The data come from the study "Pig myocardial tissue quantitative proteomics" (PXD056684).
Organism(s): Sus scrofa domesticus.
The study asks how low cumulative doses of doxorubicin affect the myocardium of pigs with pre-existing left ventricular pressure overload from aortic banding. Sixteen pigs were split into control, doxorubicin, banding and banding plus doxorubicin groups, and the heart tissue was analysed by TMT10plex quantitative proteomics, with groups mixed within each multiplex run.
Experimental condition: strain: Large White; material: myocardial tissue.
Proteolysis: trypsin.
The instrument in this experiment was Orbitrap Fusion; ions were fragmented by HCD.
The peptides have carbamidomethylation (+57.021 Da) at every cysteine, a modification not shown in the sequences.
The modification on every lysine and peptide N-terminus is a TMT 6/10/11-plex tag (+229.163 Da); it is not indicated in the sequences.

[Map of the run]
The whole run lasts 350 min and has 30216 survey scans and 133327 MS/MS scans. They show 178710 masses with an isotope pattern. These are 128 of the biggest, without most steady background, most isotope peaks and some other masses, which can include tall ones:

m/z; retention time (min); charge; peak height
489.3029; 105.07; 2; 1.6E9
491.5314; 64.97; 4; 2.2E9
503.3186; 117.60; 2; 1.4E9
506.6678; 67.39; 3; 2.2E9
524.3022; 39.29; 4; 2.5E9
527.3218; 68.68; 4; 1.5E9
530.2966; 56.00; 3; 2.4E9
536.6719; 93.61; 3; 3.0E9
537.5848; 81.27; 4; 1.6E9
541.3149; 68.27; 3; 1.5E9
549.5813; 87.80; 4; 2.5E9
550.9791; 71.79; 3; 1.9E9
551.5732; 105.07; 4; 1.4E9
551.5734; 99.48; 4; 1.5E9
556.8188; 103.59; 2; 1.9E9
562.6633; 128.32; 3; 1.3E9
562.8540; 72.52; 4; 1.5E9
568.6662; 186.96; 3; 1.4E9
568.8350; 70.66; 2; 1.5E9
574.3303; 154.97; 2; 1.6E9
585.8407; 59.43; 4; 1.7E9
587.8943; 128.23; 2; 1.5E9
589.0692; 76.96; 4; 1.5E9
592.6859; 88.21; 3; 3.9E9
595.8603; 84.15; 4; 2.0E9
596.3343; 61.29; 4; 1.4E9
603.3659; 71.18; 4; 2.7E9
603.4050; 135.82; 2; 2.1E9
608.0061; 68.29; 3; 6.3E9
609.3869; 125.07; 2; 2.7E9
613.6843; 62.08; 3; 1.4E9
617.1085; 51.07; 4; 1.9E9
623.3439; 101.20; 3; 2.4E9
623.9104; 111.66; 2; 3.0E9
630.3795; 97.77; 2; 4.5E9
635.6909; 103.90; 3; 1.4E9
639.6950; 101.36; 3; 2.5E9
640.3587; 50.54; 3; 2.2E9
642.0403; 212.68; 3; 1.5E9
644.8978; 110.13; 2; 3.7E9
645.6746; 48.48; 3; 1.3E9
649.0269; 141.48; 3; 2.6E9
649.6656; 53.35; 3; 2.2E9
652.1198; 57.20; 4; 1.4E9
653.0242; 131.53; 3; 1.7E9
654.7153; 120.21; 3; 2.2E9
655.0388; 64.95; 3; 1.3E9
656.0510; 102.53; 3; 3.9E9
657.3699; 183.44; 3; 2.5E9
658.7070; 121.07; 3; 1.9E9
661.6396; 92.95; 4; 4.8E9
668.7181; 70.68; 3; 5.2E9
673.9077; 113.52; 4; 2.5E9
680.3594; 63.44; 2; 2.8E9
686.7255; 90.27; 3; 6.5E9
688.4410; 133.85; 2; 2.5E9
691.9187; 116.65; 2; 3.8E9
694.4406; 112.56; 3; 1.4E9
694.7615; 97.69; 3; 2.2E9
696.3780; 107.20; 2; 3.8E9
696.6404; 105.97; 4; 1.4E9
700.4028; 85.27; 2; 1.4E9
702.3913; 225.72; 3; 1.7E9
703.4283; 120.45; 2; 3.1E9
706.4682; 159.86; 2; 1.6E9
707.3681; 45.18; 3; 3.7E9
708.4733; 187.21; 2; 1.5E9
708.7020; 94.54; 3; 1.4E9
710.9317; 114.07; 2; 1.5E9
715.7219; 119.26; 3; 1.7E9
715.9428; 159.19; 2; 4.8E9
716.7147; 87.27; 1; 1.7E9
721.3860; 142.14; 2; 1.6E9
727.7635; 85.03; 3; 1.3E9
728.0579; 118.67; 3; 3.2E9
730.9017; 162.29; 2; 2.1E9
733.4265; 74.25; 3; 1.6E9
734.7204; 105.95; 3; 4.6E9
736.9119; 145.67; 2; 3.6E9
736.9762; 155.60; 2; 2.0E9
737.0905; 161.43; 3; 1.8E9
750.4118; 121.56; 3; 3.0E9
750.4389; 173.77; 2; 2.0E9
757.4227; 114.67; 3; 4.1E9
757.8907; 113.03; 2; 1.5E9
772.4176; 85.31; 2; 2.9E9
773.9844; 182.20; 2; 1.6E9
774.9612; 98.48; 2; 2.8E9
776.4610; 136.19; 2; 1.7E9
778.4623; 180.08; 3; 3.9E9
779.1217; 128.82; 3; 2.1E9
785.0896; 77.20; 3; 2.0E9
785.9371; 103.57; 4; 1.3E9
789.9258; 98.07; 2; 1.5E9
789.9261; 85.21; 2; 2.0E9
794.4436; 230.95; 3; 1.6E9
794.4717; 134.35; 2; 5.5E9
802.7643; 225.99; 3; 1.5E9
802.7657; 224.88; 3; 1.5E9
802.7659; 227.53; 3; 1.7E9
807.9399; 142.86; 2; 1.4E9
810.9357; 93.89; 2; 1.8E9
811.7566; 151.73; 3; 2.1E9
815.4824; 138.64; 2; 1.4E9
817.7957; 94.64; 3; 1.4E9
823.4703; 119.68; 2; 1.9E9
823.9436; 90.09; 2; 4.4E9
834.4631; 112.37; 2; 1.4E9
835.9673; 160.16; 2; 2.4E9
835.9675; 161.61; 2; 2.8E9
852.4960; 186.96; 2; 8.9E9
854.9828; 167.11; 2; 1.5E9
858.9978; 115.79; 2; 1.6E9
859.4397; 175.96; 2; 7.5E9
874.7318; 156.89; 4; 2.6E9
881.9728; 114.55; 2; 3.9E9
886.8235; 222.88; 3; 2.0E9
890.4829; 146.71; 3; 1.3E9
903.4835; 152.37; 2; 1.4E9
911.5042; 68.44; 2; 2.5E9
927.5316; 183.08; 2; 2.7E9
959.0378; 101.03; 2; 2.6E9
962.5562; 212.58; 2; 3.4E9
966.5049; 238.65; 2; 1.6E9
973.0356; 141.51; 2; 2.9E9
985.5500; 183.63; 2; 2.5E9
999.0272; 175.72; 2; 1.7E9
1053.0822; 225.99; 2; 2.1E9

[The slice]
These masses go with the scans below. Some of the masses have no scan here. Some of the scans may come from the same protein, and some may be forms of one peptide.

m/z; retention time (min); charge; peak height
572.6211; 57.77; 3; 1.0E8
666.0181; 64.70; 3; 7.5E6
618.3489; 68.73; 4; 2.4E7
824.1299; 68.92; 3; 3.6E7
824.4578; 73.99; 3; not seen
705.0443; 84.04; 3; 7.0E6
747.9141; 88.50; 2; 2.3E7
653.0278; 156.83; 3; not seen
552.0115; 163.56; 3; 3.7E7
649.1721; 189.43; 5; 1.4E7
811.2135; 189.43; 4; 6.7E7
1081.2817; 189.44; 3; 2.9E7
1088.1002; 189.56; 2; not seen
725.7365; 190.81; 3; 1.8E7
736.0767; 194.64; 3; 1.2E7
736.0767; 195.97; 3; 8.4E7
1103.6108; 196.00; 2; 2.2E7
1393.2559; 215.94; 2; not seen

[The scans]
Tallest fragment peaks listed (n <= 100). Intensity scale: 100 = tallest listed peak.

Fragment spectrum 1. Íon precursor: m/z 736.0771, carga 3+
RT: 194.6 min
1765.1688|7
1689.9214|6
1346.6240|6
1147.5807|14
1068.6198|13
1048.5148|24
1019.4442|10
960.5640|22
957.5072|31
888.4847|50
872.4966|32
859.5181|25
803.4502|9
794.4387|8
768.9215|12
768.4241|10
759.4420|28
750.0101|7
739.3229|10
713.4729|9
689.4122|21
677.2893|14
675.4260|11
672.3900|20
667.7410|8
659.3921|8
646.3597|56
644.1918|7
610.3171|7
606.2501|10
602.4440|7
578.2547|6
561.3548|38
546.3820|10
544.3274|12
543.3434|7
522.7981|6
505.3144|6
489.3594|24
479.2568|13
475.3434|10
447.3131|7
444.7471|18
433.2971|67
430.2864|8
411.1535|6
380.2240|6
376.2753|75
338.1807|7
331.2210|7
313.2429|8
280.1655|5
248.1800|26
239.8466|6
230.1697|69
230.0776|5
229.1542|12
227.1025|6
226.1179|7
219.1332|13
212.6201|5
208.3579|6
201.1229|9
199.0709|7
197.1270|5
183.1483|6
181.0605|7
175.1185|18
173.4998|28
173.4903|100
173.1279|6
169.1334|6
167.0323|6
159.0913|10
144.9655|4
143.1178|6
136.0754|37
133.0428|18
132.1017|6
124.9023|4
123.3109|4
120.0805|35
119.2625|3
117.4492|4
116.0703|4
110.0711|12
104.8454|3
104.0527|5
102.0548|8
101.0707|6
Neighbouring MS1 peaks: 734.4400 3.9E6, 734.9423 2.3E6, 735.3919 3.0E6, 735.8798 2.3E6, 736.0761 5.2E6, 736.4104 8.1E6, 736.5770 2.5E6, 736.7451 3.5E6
Sequence: TVTDLECVVTGLQQGK (very strong)
Protein: Titin (A0A8D1CN76)
Ions assigned: 101.0707 (imm. Q); 102.0548 (imm. E); 133.0428 (imm. C(cam)); 230.1697 (intact tag); 331.2210 (b1+); 376.2753 (y1+); 430.2864 (b2+); 433.2971 (y2+); 543.3434 (y3-H2O+); 544.3274 (y3-NH3+); 561.3548 (y3+); 646.3597 (b4+); 672.3900 (y4-NH3+); 689.4122 (y4+); 759.4420 (b5+); 859.5181 (y6+); 888.4847 (b6+); 960.5640 (y7+); 1048.5148 (b7+); 1147.5807 (b8+)

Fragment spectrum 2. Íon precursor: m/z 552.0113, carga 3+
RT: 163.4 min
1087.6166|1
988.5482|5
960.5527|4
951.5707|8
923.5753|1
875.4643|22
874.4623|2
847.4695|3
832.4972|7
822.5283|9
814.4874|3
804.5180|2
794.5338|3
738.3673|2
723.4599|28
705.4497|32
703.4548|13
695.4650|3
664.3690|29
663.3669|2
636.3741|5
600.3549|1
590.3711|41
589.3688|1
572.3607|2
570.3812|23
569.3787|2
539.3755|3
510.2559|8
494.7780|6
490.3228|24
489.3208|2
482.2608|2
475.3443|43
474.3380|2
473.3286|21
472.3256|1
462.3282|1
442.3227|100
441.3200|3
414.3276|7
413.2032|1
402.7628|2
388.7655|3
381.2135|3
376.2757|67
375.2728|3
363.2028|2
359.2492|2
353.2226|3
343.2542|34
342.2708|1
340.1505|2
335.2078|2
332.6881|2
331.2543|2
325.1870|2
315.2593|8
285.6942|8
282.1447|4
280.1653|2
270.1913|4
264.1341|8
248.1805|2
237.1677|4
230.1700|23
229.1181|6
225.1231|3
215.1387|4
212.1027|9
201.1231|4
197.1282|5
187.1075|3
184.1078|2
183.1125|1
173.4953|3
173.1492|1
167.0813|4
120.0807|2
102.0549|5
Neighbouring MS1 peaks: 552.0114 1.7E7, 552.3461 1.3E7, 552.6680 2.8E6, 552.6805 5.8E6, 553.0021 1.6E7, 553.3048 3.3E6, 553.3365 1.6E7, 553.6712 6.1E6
Sequence: LVPPSVELDVK (very strong)
Protein: Titin (A0A8D1CN76)
Ions assigned: 102.0549 (imm. E); 187.1075 (internal SV); 197.1282 (internal VP); 201.1231 (internal VE-CO); 229.1181 (internal VE); 230.1700 (intact tag); 264.1341 (internal PPS-H2O); 282.1447 (internal PPS); 315.2593 (a1+); 343.2542 (b1+); 359.2492 (y1-NH3+); 376.2757 (y1+); 381.2135 (internal VPPS); 413.2032 (internal PSVE); 414.3276 (a2+); 442.3227 (b2+); 475.3443 (y2+); 510.2559 (internal PPSVE); 539.3755 (b3+); 572.3607 (y3-H2O+); 590.3711 (y3+); 695.4650 (a5+); 703.4548 (y4+); 705.4497 (b5-H2O+); 723.4599 (b5+); 794.5338 (a6+); 804.5180 (b6-H2O+); 814.4874 (y5-H2O+); 822.5283 (b6+); 832.4972 (y5+); 923.5753 (a7+); 951.5707 (b7+)

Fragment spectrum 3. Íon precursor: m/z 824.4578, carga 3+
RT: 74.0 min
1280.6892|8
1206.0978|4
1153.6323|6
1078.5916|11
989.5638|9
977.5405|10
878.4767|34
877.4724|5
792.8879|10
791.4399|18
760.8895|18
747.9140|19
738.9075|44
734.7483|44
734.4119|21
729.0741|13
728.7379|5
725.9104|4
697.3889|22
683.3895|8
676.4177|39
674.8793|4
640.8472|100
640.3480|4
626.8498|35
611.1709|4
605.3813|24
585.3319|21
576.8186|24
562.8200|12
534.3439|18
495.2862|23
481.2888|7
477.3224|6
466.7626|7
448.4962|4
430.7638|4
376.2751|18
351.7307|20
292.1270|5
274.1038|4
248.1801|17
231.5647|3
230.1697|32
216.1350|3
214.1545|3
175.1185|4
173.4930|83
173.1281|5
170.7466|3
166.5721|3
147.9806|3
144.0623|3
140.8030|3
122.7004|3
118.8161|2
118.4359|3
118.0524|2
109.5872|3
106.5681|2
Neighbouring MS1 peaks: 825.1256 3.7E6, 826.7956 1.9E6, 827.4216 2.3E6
Sequence: KDTGEYQITVSN(deam)AAGTK (very strong)
Protein: Titin (A0A8D1CN76)
Ions assigned: 230.1697 (intact tag); 274.1038 (internal DTG); 292.1270 (internal YQ); 351.7307 (b2++); 376.2751 (y1+); 430.7638 (b4++); 477.3224 (y2+); 495.2862 (b5++); 534.3439 (y3+); 576.8186 (b6++); 605.3813 (y4+); 640.8472 (b7++); 676.4177 (y5+); 697.3889 (b8++); 738.9075 (b9-H2O++); 747.9140 (b9++); 791.4399 (y6+); 878.4767 (y7+); 977.5405 (y8+); 989.5638 (b5+); 1078.5916 (y9+); 1280.6892 (b7+)

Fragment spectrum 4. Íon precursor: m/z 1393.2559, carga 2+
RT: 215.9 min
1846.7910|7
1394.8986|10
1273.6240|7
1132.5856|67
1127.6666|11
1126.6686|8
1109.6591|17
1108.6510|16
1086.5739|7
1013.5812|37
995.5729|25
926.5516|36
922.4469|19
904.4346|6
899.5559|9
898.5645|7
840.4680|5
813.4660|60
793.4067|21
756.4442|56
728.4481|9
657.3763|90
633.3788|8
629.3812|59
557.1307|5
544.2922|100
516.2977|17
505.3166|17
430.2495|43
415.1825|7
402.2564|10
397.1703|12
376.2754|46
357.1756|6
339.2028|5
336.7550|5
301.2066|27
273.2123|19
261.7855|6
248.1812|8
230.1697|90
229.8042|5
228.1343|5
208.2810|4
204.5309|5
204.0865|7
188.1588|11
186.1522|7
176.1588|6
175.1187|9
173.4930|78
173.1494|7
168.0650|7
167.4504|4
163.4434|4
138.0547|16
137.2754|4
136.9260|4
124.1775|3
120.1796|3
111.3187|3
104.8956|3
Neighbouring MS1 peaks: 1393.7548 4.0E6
Sequence: AENIVGLSLPDTTIPIECQEK (very strong)
Protein: Titin (A0A8D1CN76)
Ions assigned: 228.1343 (internal NI); 230.1697 (intact tag); 273.2123 (a1+); 301.2066 (b1+); 357.1756 (internal ENI); 376.2754 (y1+); 402.2564 (a2+); 415.1825 (internal PDTT); 430.2495 (b2+); 505.3166 (y2+); 516.2977 (a3+); 544.2922 (b3+); 629.3812 (a4+); 633.3788 (y3+); 657.3763 (b4+); 728.4481 (a5+); 756.4442 (b5+); 793.4067 (y4+); 813.4660 (b6+); 904.4346 (y5-H2O+); 922.4469 (y5+); 926.5516 (b7+); 995.5729 (b8-H2O+); 1013.5812 (b8+); 1108.6510 (b9-H2O+); 1109.6591 (b9-H2O+ isotope); 1126.6686 (b9+); 1127.6666 (b9+ isotope); 1132.5856 (y7+)

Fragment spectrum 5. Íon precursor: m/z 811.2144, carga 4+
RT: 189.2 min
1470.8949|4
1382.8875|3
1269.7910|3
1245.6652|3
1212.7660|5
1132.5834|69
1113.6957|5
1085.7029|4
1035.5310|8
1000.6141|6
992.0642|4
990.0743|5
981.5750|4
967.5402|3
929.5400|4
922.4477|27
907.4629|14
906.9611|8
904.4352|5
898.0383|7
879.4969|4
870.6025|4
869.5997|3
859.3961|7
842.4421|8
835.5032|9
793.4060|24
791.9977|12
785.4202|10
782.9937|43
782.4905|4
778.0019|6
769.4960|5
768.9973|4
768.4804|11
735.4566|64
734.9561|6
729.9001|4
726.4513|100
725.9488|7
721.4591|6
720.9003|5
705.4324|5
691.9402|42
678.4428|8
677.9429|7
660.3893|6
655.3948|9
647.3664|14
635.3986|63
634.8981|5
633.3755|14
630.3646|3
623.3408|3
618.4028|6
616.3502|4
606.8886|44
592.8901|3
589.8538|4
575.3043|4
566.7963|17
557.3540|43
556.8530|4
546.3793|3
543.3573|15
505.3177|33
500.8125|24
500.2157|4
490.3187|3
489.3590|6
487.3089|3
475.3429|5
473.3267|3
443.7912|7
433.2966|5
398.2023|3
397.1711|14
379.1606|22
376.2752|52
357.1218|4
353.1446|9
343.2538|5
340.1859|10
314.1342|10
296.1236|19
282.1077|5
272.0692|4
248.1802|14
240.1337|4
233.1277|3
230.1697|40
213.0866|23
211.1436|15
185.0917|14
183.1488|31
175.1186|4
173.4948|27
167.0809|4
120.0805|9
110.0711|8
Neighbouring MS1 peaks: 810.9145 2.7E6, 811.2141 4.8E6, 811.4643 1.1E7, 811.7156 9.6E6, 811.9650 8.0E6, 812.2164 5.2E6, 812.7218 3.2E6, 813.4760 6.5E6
Relative to scan 4, this peptide measures about 456.33 Da heavier. Recurring here: that scan's y1+, y2+, y3+, y4+, y5+ and y7+. Shifted by that mass: that scan's b3+ to 1000.6141 (b5+ here), b4+ to 1113.6957 (b6+ here), b5+ to 1212.7660 (b7+ here), b6+ to 1269.7910 (b8+ here).
Sequence: VKAENIVGLSLPDTTIPIECQEK (very strong)
Protein: Titin (A0A8D1CN76)
Ions assigned: 183.1488 (internal LP-CO); 185.0917 (internal PD-CO); 211.1436 (internal LP); 213.0866 (internal PD); 230.1697 (intact tag); 296.1236 (internal PDT-H2O); 314.1342 (internal PDT); 340.1859 (internal PIE); 376.2752 (y1+); 443.7912 (b4++); 487.3089 (y2-H2O+); 500.2157 (internal PIEC); 500.8125 (b5++); 505.3177 (y2+); 557.3540 (b6++); 566.7963 (y7++); 606.8886 (b7++); 616.3502 (y3-NH3+); 623.3408 (y8++); 633.3755 (y3+); 635.3986 (b8++); 691.9402 (b9++); 726.4513 (b10-H2O++); 735.4566 (b10++); 782.9937 (b11-H2O++); 791.9977 (b11++); 793.4060 (y4+); 898.0383 (b13++); 904.4352 (y5-H2O+); 922.4477 (y5+); 990.0743 (b15-H2O++); 1000.6141 (b5+); 1035.5310 (y6+); 1085.7029 (a6+); 1113.6957 (b6+); 1132.5834 (y7+); 1212.7660 (b7+); 1245.6652 (y8+); 1269.7910 (b8+)

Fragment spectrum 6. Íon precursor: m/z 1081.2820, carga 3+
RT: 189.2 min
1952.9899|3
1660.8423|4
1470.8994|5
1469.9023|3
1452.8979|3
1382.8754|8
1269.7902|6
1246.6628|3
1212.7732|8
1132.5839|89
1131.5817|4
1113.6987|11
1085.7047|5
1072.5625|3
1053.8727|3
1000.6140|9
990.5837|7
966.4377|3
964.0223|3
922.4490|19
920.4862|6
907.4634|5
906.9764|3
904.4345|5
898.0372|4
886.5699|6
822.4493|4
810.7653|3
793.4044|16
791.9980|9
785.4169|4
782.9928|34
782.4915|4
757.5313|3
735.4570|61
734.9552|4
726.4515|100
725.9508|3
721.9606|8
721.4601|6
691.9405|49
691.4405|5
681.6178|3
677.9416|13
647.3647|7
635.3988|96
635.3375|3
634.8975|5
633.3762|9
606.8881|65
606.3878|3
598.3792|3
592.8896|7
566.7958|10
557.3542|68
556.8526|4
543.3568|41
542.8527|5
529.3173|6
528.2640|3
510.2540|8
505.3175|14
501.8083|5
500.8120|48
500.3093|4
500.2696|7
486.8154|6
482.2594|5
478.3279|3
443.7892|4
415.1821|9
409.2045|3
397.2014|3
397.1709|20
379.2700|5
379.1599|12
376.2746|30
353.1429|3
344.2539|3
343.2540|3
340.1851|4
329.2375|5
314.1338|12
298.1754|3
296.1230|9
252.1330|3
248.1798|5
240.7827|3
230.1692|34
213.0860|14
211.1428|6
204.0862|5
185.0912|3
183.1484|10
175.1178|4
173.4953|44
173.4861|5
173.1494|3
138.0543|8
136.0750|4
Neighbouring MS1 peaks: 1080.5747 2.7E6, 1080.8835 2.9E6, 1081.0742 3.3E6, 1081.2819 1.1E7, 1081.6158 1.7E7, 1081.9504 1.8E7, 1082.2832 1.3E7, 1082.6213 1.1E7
Same neutral mass as scan 5, at another charge and at about the same time. Recurring here: scan 5's b13++, y1+, y2+, y3+, y4+, y5+, y7+ and y7++.
Sequence: VKAENIVGLSLPDTTIPIECQEK (very strong)
Protein: Titin (A0A8D1CN76)
Ions assigned: 183.1484 (internal LP-CO); 185.0912 (internal PD-CO); 211.1428 (internal LP); 213.0860 (internal PD); 230.1692 (intact tag); 296.1230 (internal PDT-H2O); 298.1754 (internal SLP); 314.1338 (internal PDT); 329.2375 (b1+); 340.1851 (internal PIE); 376.2746 (y1+); 379.2700 (b3++); 415.1821 (internal PDTT); 443.7892 (b4++); 500.8120 (b5++); 505.3175 (y2+); 528.2640 (internal PDTTI); 557.3542 (b6++); 566.7958 (y7++); 598.3792 (b7-NH3++); 606.8881 (b7++); 633.3762 (y3+); 635.3988 (b8++); 691.9405 (b9++); 726.4515 (b10-H2O++); 735.4570 (b10++); 757.5313 (b3+); 782.9928 (b11-H2O++); 791.9980 (b11++); 793.4044 (y4+); 886.5699 (b4+); 898.0372 (b13++); 904.4345 (y5-H2O+); 922.4490 (y5+); 1000.6140 (b5+); 1085.7047 (a6+); 1113.6987 (b6+); 1132.5839 (y7+); 1212.7732 (b7+); 1269.7902 (b8+); 1382.8754 (b9+); 1469.9023 (b10+); 1470.8994 (b10+ isotope)

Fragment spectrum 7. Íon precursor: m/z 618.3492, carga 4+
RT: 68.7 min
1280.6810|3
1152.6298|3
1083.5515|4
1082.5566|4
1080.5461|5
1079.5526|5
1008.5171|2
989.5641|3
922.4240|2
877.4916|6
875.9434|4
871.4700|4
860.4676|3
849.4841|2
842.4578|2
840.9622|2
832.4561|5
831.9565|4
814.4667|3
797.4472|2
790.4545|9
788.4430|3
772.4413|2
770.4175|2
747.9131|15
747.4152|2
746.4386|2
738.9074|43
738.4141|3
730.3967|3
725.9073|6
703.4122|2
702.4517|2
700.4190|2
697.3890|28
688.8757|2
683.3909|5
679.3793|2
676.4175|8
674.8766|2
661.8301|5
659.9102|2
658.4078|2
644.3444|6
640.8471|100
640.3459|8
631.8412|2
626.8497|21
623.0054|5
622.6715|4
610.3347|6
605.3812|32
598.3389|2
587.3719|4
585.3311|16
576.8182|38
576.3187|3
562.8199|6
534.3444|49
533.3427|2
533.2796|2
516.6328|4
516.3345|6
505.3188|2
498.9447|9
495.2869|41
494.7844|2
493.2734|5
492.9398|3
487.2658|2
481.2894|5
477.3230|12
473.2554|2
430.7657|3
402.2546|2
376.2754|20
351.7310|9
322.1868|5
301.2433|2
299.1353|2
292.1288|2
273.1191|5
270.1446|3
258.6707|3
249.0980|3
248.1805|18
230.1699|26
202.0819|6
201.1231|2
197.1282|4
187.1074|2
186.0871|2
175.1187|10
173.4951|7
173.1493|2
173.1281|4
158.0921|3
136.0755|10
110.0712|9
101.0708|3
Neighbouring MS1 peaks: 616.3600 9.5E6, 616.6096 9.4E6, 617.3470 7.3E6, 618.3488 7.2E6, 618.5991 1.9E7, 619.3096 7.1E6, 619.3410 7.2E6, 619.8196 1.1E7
Against scan 3, this peptide measures about 0.98 Da lighter. The peaks in common include that scan's b7++, b8++, b9++, y1+, y2+, y3+, y4+ and y5+. Moved by the same mass: scan 3's y6+ to 790.4545, y7+ to 877.4916.
Sequence: KDTGEYQITVSNAAGTK (very strong)
Protein: Titin (A0A8D1CN76)
Ions assigned: 101.0708 (imm. Q); 136.0755 (imm. Y); 158.0921 (internal NA-CO); 173.1281 (internal TV-CO); 186.0871 (internal NA); 187.1074 (internal VS); 201.1231 (internal TV); 202.0819 (internal SN); 230.1699 (intact tag); 258.6707 (y3-H2O++); 273.1191 (internal SNA); 292.1288 (internal YQ); 351.7310 (b2++); 376.2754 (y1+); 402.2546 (b3++); 430.7657 (b4++); 477.3230 (y2+); 495.2869 (b5++); 516.3345 (y3-H2O+); 534.3444 (y3+); 576.8182 (b6++); 587.3719 (y4-H2O+); 605.3812 (y4+); 631.8412 (b7-H2O++); 640.8471 (b7++); 658.4078 (y5-H2O+); 676.4175 (y5+); 688.8757 (b8-NH3++); 697.3890 (b8++); 702.4517 (b2+); 738.9074 (b9-H2O++); 747.9131 (b9++); 788.4430 (b10-H2O++); 790.4545 (y6+); 797.4472 (b10++); 831.9565 (b11-H2O++); 832.4561 (b11-NH3++); 840.9622 (b11++); 860.4676 (y7-NH3+); 877.4916 (y7+); 989.5641 (b5+); 1152.6298 (b6+); 1280.6810 (b7+)

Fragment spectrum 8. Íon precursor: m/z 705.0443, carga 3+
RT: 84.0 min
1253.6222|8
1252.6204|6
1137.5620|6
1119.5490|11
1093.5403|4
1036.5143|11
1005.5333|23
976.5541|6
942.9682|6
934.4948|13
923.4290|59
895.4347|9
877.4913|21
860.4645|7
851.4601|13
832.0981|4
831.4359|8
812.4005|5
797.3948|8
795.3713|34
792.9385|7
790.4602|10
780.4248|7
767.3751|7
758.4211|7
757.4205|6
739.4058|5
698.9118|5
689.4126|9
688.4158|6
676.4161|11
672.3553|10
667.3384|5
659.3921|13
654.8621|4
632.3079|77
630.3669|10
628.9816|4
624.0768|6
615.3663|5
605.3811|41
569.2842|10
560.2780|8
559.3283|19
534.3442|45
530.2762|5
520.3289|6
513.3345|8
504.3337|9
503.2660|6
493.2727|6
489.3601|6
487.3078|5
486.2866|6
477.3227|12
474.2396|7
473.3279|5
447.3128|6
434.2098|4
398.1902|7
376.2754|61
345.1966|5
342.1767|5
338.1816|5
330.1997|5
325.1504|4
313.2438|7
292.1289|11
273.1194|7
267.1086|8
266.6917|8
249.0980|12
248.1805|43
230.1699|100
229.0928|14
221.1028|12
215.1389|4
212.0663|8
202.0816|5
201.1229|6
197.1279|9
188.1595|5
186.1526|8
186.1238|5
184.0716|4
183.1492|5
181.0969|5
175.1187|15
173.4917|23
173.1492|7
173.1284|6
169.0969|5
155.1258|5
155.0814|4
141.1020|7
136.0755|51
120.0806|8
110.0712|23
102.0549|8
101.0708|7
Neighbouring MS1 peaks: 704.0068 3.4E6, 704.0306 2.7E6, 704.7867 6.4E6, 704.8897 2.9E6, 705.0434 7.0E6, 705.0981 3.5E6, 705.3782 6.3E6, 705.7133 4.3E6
Against scan 7, this peptide measures about 357.26 Da lighter. The peaks in common include that scan's y1+, y2+, y3+, y4+, y5+, y6+ and y7+. Shifted by that mass: that scan's b2+ to 345.1966 (b1+ here), b5+ to 632.3079 (b4+ here), b6+ to 795.3713 (b5+ here), b7+ to 923.4290 (b6+ here).
Sequence: DTGEYQITVSNAAGTK (very strong)
Protein: Titin (A0A8D1CN76)
Ions assigned: 101.0708 (imm. Q); 102.0549 (imm. E); 136.0755 (imm. Y); 230.1699 (intact tag); 273.1194 (internal SNA); 330.1997 (y5-NH3++); 345.1966 (b1+); 376.2754 (y1+); 477.3227 (y2+); 503.2660 (b3+); 534.3442 (y3+); 605.3811 (y4+); 632.3079 (b4+); 659.3921 (y5-NH3+); 676.4161 (y5+); 767.3751 (a5+); 790.4602 (y6+); 795.3713 (b5+); 860.4645 (y7-NH3+); 877.4913 (y7+); 895.4347 (a6+); 923.4290 (b6+); 976.5541 (y8+); 1036.5143 (b7+); 1119.5490 (b8-H2O+); 1137.5620 (b8+)

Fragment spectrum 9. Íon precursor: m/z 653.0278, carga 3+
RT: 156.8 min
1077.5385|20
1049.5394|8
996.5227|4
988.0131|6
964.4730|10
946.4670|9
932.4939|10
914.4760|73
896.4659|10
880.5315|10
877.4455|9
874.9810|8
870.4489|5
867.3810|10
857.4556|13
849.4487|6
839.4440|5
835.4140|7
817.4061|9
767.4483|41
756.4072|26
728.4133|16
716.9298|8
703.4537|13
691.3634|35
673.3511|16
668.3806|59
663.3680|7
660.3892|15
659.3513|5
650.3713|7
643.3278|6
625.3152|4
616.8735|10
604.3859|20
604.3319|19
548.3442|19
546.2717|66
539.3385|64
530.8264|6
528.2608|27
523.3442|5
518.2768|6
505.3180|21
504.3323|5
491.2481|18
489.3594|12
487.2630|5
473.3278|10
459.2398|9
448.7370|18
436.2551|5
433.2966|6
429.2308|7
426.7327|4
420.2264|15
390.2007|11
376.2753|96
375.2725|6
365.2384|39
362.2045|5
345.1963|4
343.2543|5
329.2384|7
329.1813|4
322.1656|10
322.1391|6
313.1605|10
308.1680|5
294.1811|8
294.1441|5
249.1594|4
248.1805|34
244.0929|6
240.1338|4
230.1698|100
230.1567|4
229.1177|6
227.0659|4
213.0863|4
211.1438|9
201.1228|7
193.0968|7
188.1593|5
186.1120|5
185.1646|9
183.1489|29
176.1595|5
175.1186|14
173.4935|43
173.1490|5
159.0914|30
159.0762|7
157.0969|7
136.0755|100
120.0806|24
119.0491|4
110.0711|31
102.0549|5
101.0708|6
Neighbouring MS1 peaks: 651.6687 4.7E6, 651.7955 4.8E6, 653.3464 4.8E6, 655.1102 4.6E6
Sequence: DGGSPITGYLVEYK (very strong)
Protein: Titin (A0A8D1CN76)
Ions assigned: 102.0549 (imm. E); 136.0755 (imm. Y); 230.1698 (intact tag); 322.1391 (internal TGY); 345.1963 (b1+); 376.2753 (y1+); 459.2398 (b3+); 518.2768 (a4+); 528.2608 (b4-H2O+); 539.3385 (y2+); 546.2717 (b4+); 625.3152 (b5-H2O+); 643.3278 (b5+); 650.3713 (y3-H2O+); 668.3806 (y3+); 728.4133 (a6+); 756.4072 (b6+); 767.4483 (y4+); 839.4440 (b7-H2O+); 857.4556 (b7+); 880.5315 (y5+); 896.4659 (b8-H2O+); 914.4760 (b8+); 1049.5394 (a9+); 1077.5385 (b9+)

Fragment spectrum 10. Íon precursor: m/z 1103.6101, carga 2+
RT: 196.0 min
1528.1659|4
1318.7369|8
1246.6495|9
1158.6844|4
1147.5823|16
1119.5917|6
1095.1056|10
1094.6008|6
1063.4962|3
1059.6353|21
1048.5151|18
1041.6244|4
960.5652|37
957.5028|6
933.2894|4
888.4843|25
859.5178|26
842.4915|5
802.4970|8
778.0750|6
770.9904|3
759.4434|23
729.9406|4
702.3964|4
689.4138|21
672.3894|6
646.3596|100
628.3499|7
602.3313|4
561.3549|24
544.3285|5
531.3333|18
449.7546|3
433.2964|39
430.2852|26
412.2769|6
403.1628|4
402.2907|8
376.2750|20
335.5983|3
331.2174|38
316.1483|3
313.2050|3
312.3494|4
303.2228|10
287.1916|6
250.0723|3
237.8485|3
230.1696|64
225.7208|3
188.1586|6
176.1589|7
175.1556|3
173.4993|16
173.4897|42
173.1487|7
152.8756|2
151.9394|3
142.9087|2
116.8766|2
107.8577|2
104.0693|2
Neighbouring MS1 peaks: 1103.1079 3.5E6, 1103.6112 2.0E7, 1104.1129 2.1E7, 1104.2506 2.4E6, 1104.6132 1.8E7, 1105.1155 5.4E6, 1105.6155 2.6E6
The same neutral mass as scan 1, in a different charge state. Shared peaks include that scan's b7+, b8+, y1+, y2+, y3+, y4+, y6+ and y7+.
Sequence: TVTDLECVVTGLQQGK (very strong)
Protein: Titin (A0A8D1CN76)
Ions assigned: 230.1696 (intact tag); 303.2228 (a1+); 316.1483 (internal VTD); 331.2174 (b1+); 376.2750 (y1+); 402.2907 (a2+); 403.1628 (internal LEC); 412.2769 (b2-H2O+); 430.2852 (b2+); 433.2964 (y2+); 531.3333 (b3+); 544.3285 (y3-NH3+); 561.3549 (y3+); 628.3499 (b4-H2O+); 646.3596 (b4+); 672.3894 (y4-NH3+); 689.4138 (y4+); 759.4434 (b5+); 802.4970 (y5+); 842.4915 (y6-NH3+); 859.5178 (y6+); 888.4843 (b6+); 960.5652 (y7+); 1041.6244 (y8-H2O+); 1048.5151 (b7+); 1059.6353 (y8+); 1094.6008 (prec-H2O++); 1095.1056 (prec-NH3++); 1119.5917 (a8+); 1147.5823 (b8+); 1246.6495 (b9+); 1318.7369 (y10+)

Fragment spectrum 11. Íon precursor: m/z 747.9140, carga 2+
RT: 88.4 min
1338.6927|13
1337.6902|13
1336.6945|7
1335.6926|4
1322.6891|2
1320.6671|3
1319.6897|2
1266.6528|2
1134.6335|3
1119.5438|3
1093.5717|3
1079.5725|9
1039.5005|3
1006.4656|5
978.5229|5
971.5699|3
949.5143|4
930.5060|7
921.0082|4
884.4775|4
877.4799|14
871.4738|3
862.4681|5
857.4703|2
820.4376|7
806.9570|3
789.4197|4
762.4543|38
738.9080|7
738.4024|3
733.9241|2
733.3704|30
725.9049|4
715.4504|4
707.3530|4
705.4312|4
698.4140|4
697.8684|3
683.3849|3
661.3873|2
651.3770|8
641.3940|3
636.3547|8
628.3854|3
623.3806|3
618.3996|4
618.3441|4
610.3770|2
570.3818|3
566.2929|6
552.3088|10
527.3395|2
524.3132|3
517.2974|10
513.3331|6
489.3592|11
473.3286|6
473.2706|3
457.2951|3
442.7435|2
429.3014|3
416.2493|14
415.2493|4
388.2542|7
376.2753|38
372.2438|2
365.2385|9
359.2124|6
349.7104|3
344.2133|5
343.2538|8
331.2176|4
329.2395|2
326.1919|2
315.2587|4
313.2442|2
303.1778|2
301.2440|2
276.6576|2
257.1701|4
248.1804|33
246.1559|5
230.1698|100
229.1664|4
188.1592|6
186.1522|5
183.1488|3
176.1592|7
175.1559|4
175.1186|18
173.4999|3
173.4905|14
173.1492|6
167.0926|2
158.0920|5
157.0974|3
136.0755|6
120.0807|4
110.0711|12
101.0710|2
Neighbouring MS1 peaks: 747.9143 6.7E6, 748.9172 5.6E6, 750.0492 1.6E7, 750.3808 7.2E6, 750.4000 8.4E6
Sequence: WTTDGSEIK (very strong)
Protein: Titin (A0A8D1CN76)
Ions assigned: 230.1698 (intact tag); 344.2133 (y4-H2O++); 376.2753 (y1+); 388.2542 (a1+); 416.2493 (b1+); 489.3592 (y2+); 517.2974 (b2+); 618.3441 (b3+); 618.3996 (y3+); 705.4312 (y4+); 733.3704 (b4+); 738.9080 (prec-H2O++); 762.4543 (y5+); 877.4799 (y6+); 978.5229 (y7+); 1006.4656 (b7+); 1079.5725 (y8+); 1119.5438 (b8+)

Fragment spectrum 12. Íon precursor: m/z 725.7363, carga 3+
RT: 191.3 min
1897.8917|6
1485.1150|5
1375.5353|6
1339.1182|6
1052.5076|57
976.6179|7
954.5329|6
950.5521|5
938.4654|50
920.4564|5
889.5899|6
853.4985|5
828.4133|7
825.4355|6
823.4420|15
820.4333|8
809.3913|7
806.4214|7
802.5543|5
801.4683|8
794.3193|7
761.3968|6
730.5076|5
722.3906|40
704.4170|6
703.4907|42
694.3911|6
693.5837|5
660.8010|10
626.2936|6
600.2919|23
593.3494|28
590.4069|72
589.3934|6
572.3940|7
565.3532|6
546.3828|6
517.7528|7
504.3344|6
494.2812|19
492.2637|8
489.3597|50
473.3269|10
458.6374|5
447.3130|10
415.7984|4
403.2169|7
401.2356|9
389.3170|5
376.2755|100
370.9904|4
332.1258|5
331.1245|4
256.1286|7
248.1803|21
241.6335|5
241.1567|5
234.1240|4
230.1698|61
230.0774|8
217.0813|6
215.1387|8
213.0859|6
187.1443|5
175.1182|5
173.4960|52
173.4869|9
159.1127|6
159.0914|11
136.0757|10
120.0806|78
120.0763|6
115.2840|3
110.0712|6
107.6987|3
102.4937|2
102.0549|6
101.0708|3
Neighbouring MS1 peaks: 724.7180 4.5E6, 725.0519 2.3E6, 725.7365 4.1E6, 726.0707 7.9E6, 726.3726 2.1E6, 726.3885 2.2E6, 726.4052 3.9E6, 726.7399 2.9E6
Sequence: YTVETDNFSSVLTIK (very strong)
Protein: Titin (A0A8D1CN76)
Ions assigned: 102.0549 (imm. E); 120.0806 (imm. F); 136.0757 (imm. Y); 187.1443 (internal LT-CO); 215.1387 (internal LT); 217.0813 (internal TD); 230.0774 (internal DN); 230.1698 (intact tag); 331.1245 (internal TDN); 376.2755 (y1+); 489.3597 (y2+); 494.2812 (b2+); 565.3532 (a3+); 572.3940 (y3-H2O+); 590.4069 (y3+); 593.3494 (b3+); 703.4907 (y4+); 722.3906 (b4+); 802.5543 (y5+); 823.4420 (b5+); 889.5899 (y6+); 920.4564 (b6-H2O+); 938.4654 (b6+); 976.6179 (y7+); 1052.5076 (b7+)

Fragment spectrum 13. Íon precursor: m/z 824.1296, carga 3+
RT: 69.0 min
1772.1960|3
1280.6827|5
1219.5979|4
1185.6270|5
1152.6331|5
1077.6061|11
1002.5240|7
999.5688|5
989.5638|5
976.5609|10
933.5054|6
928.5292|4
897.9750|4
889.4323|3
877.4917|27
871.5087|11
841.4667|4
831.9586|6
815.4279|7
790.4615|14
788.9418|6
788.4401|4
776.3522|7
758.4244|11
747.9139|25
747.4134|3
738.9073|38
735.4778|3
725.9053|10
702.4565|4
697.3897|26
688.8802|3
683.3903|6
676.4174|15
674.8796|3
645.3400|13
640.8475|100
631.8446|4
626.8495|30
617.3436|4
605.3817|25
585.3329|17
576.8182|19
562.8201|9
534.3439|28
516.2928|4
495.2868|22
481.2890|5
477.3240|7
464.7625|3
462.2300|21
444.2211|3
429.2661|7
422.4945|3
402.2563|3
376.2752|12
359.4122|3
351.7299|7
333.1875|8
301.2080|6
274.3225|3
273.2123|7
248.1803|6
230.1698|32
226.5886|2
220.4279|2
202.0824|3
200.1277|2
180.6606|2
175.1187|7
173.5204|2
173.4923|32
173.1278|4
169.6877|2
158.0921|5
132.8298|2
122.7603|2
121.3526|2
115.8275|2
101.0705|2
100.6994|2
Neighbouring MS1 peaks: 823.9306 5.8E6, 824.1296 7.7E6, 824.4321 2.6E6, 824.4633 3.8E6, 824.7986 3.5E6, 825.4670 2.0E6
The same neutral mass as scan 7, at another charge and at about the same time. Recurring here: scan 7's b9++, y1+, y2+, y3+, y4+, y5+, y6+ and y7+.
Sequence: KDTGEYQITVSNAAGTK (very strong)
Protein: Titin (A0A8D1CN76)
Ions assigned: 101.0705 (imm. Q); 202.0824 (internal SN); 230.1698 (intact tag); 351.7299 (b2++); 376.2752 (y1+); 402.2563 (b3++); 477.3240 (y2+); 495.2868 (b5++); 534.3439 (y3+); 576.8182 (b6++); 605.3817 (y4+); 631.8446 (b7-H2O++); 640.8475 (b7++); 676.4174 (y5+); 688.8802 (b8-NH3++); 697.3897 (b8++); 702.4565 (b2+); 738.9073 (b9-H2O++); 747.9139 (b9++); 788.4401 (b10-H2O++); 788.9418 (b10-NH3++); 790.4615 (y6+); 831.9586 (b11-H2O++); 877.4917 (y7+); 897.9750 (b12++); 933.5054 (b13++); 976.5609 (y8+); 989.5638 (b5+); 1077.6061 (y9+); 1152.6331 (b6+); 1280.6827 (b7+)
Another precursor seems to contribute: AQSELLGAADEASR/2 at m/z 823.93, with 175.1187 (y1+); 333.1875 (y3+); 429.2661 (b2+); 462.2300 (y4+); 645.3400 (b4+); 758.4244 (b5+); 776.3522 (y8+); 871.5087 (b6+); 889.4323 (y9+); 928.5292 (b7+); 999.5688 (b8+); 1002.5240 (y10+); 1185.6270 (b10+)

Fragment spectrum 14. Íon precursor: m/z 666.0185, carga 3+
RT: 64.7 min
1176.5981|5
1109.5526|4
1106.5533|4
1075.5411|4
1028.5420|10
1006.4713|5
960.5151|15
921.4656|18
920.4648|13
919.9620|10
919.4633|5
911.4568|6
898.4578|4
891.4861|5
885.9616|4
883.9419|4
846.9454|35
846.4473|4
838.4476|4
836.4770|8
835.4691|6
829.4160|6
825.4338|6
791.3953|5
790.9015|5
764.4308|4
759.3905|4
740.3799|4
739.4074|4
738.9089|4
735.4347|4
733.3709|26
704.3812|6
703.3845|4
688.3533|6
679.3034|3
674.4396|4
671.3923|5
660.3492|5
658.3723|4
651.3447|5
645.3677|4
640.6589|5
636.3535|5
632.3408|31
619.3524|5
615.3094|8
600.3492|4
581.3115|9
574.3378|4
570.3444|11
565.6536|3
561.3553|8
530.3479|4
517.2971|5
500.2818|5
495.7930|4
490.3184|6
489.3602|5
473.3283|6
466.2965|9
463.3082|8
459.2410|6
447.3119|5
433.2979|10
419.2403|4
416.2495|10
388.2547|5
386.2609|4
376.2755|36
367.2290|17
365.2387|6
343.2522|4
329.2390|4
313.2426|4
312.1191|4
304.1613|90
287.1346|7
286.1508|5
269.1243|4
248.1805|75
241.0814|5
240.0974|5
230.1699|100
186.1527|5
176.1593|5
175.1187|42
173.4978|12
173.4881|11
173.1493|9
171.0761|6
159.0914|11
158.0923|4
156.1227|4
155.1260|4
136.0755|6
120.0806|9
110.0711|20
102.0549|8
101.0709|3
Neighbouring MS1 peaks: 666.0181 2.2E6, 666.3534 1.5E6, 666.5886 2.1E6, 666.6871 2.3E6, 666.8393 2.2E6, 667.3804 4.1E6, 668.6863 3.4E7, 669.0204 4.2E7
Against scan 11, this peptide measures about 501.22 Da heavier. Recurring here: scan 11's b1+, b2+, b4+ and b7+.
Sequence: WTTDGSEIKTDER (very strong)
Protein: Titin (A0A8D1CN76)
Ions assigned: 102.0549 (imm. E); 158.0923 (y1-NH3+); 159.0914 (imm. W); 175.1187 (y1+); 230.1699 (intact tag); 286.1508 (y2-H2O+); 287.1346 (y2-NH3+); 304.1613 (y2+); 388.2547 (a1+); 416.2495 (b1+); 495.7930 (y6++); 517.2971 (b2+); 574.3378 (internal KTD); 632.3408 (y9++); 703.3845 (internal KTDE); 733.3709 (b4+); 738.9089 (b9++); 739.4074 (b9++ isotope); 740.3799 (y11++); 790.9015 (y12++); 846.9454 (b11++); 1006.4713 (b7+)

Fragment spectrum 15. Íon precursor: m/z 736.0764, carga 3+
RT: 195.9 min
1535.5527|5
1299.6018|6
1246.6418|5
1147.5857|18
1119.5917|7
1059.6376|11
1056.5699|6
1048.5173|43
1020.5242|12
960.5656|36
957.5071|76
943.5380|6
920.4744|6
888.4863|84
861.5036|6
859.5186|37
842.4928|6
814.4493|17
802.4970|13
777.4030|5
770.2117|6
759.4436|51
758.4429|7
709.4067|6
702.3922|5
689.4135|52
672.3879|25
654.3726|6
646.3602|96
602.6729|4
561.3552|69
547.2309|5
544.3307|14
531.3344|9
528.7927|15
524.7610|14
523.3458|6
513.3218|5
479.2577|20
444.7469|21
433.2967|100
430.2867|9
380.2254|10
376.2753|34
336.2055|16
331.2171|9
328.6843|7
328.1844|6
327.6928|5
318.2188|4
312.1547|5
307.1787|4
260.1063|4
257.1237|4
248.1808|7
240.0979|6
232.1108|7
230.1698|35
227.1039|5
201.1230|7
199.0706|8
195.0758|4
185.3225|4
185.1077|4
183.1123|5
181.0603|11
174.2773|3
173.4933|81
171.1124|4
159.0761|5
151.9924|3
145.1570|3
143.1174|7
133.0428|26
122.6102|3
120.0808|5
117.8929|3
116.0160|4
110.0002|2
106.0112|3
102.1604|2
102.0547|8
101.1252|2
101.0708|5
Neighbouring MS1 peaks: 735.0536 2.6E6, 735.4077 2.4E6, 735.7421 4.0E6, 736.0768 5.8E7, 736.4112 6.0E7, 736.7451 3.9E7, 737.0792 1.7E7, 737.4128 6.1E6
The same neutral mass as scan 10, in a different charge state and at about the same time. Shared peaks include scan 10's y1+, y2+, y3+, y4+, y5+, y6+, y7+ and y8+.
Sequence: TVTDLECVVTGLQQGK (very strong)
Protein: Titin (A0A8D1CN76)
Ions assigned: 101.0708 (imm. Q); 102.0547 (imm. E); 133.0428 (imm. C(cam)); 143.1174 (internal GL-CO); 159.0761 (internal TG); 171.1124 (internal GL); 183.1123 (internal VT-H2O); 201.1230 (internal VT); 230.1698 (intact tag); 232.1108 (internal CV-CO); 257.1237 (internal QQ); 260.1063 (internal CV); 331.2171 (b1+); 376.2753 (y1+); 430.2867 (b2+); 433.2967 (y2+); 513.3218 (b3-H2O+); 531.3344 (b3+); 544.3307 (y3-NH3+); 561.3552 (y3+); 646.3602 (b4+); 672.3879 (y4-NH3+); 689.4135 (y4+); 759.4436 (b5+); 802.4970 (y5+); 842.4928 (y6-NH3+); 859.5186 (y6+); 888.4863 (b6+); 943.5380 (y7-NH3+); 960.5656 (y7+); 1020.5242 (a7+); 1048.5173 (b7+); 1059.6376 (y8+); 1119.5917 (a8+); 1147.5857 (b8+)

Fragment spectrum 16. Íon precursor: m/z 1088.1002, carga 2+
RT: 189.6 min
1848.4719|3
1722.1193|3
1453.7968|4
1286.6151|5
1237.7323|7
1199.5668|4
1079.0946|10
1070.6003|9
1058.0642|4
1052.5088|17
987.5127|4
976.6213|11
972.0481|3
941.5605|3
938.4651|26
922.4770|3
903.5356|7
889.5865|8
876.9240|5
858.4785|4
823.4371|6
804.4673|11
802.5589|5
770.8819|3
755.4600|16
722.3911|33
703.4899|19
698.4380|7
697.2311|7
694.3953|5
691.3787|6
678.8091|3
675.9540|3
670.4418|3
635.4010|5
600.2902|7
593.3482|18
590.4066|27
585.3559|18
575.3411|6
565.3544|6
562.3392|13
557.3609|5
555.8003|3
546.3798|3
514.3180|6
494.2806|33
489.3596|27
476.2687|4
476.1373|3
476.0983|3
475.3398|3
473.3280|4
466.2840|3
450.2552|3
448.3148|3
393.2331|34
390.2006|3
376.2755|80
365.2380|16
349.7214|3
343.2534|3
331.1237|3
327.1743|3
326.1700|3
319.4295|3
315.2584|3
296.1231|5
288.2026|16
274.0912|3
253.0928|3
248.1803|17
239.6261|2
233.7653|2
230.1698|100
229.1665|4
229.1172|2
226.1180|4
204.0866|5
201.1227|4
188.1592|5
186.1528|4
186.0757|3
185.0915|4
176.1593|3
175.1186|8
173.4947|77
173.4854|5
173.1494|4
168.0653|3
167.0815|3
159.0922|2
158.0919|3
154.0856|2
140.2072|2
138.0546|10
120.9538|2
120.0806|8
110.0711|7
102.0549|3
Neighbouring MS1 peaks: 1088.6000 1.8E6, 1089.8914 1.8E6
The same neutral mass as scan 12, in a different charge state, but 2 min earlier. The peaks in common include that scan's b7+, y1+, y2+, y3+, y4+, y5+, y6+ and y7+.
Sequence: YTVETDNFSSVLTIK (very strong)
Protein: Titin (A0A8D1CN76)
Ions assigned: 102.0549 (imm. E); 120.0806 (imm. F); 201.1227 (internal TV); 229.1172 (internal VE); 230.1698 (intact tag); 331.1237 (internal TDN); 365.2380 (a1+); 376.2755 (y1+); 393.2331 (b1+); 466.2840 (a2+); 476.2687 (b2-H2O+); 489.3596 (y2+); 494.2806 (b2+); 565.3544 (a3+); 575.3411 (b3-H2O+); 590.4066 (y3+); 593.3482 (b3+); 694.3953 (a4+); 703.4899 (y4+); 722.3911 (b4+); 802.5589 (y5+); 823.4371 (b5+); 889.5865 (y6+); 938.4651 (b6+); 976.6213 (y7+); 1052.5088 (b7+); 1079.0946 (prec-H2O++); 1199.5668 (b8+); 1237.7323 (y9+); 1286.6151 (b9+); 1453.7968 (y11+)

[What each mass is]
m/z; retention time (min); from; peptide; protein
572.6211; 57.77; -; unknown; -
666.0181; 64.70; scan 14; WTTDGSEIKTDER; Titin (A0A8D1CN76)
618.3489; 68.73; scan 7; KDTGEYQITVSNAAGTK; Titin (A0A8D1CN76)
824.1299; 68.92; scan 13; KDTGEYQITVSNAAGTK; Titin (A0A8D1CN76)
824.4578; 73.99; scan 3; KDTGEYQITVSN(deam)AAGTK; Titin (A0A8D1CN76)
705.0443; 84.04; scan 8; DTGEYQITVSNAAGTK; Titin (A0A8D1CN76)
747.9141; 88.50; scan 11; WTTDGSEIK; Titin (A0A8D1CN76)
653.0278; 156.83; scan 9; DGGSPITGYLVEYK; Titin (A0A8D1CN76)
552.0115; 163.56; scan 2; LVPPSVELDVK; Titin (A0A8D1CN76)
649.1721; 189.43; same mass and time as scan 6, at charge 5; VKAENIVGLSLPDTTIPIECQEK; Titin (A0A8D1CN76)
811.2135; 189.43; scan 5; VKAENIVGLSLPDTTIPIECQEK; Titin (A0A8D1CN76)
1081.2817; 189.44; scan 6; VKAENIVGLSLPDTTIPIECQEK; Titin (A0A8D1CN76)
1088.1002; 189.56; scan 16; YTVETDNFSSVLTIK; Titin (A0A8D1CN76)
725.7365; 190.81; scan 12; YTVETDNFSSVLTIK; Titin (A0A8D1CN76)
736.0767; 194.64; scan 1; TVTDLECVVTGLQQGK; Titin (A0A8D1CN76)
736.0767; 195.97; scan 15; TVTDLECVVTGLQQGK; Titin (A0A8D1CN76)
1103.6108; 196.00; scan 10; TVTDLECVVTGLQQGK; Titin (A0A8D1CN76)
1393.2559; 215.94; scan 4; AENIVGLSLPDTTIPIECQEK; Titin (A0A8D1CN76)

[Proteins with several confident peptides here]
- Scans 1, 2, 3, 4, 5, 6, 7, 8, 9, 10, 11, 12, 13, 14, 15 and 16: 10 peptides of Titin (A0A8D1CN76). These scans cover residues 11033-11046, 11058-11073, 11079-11112, 11141-11168 and 11173-11189 of its 27023 residues.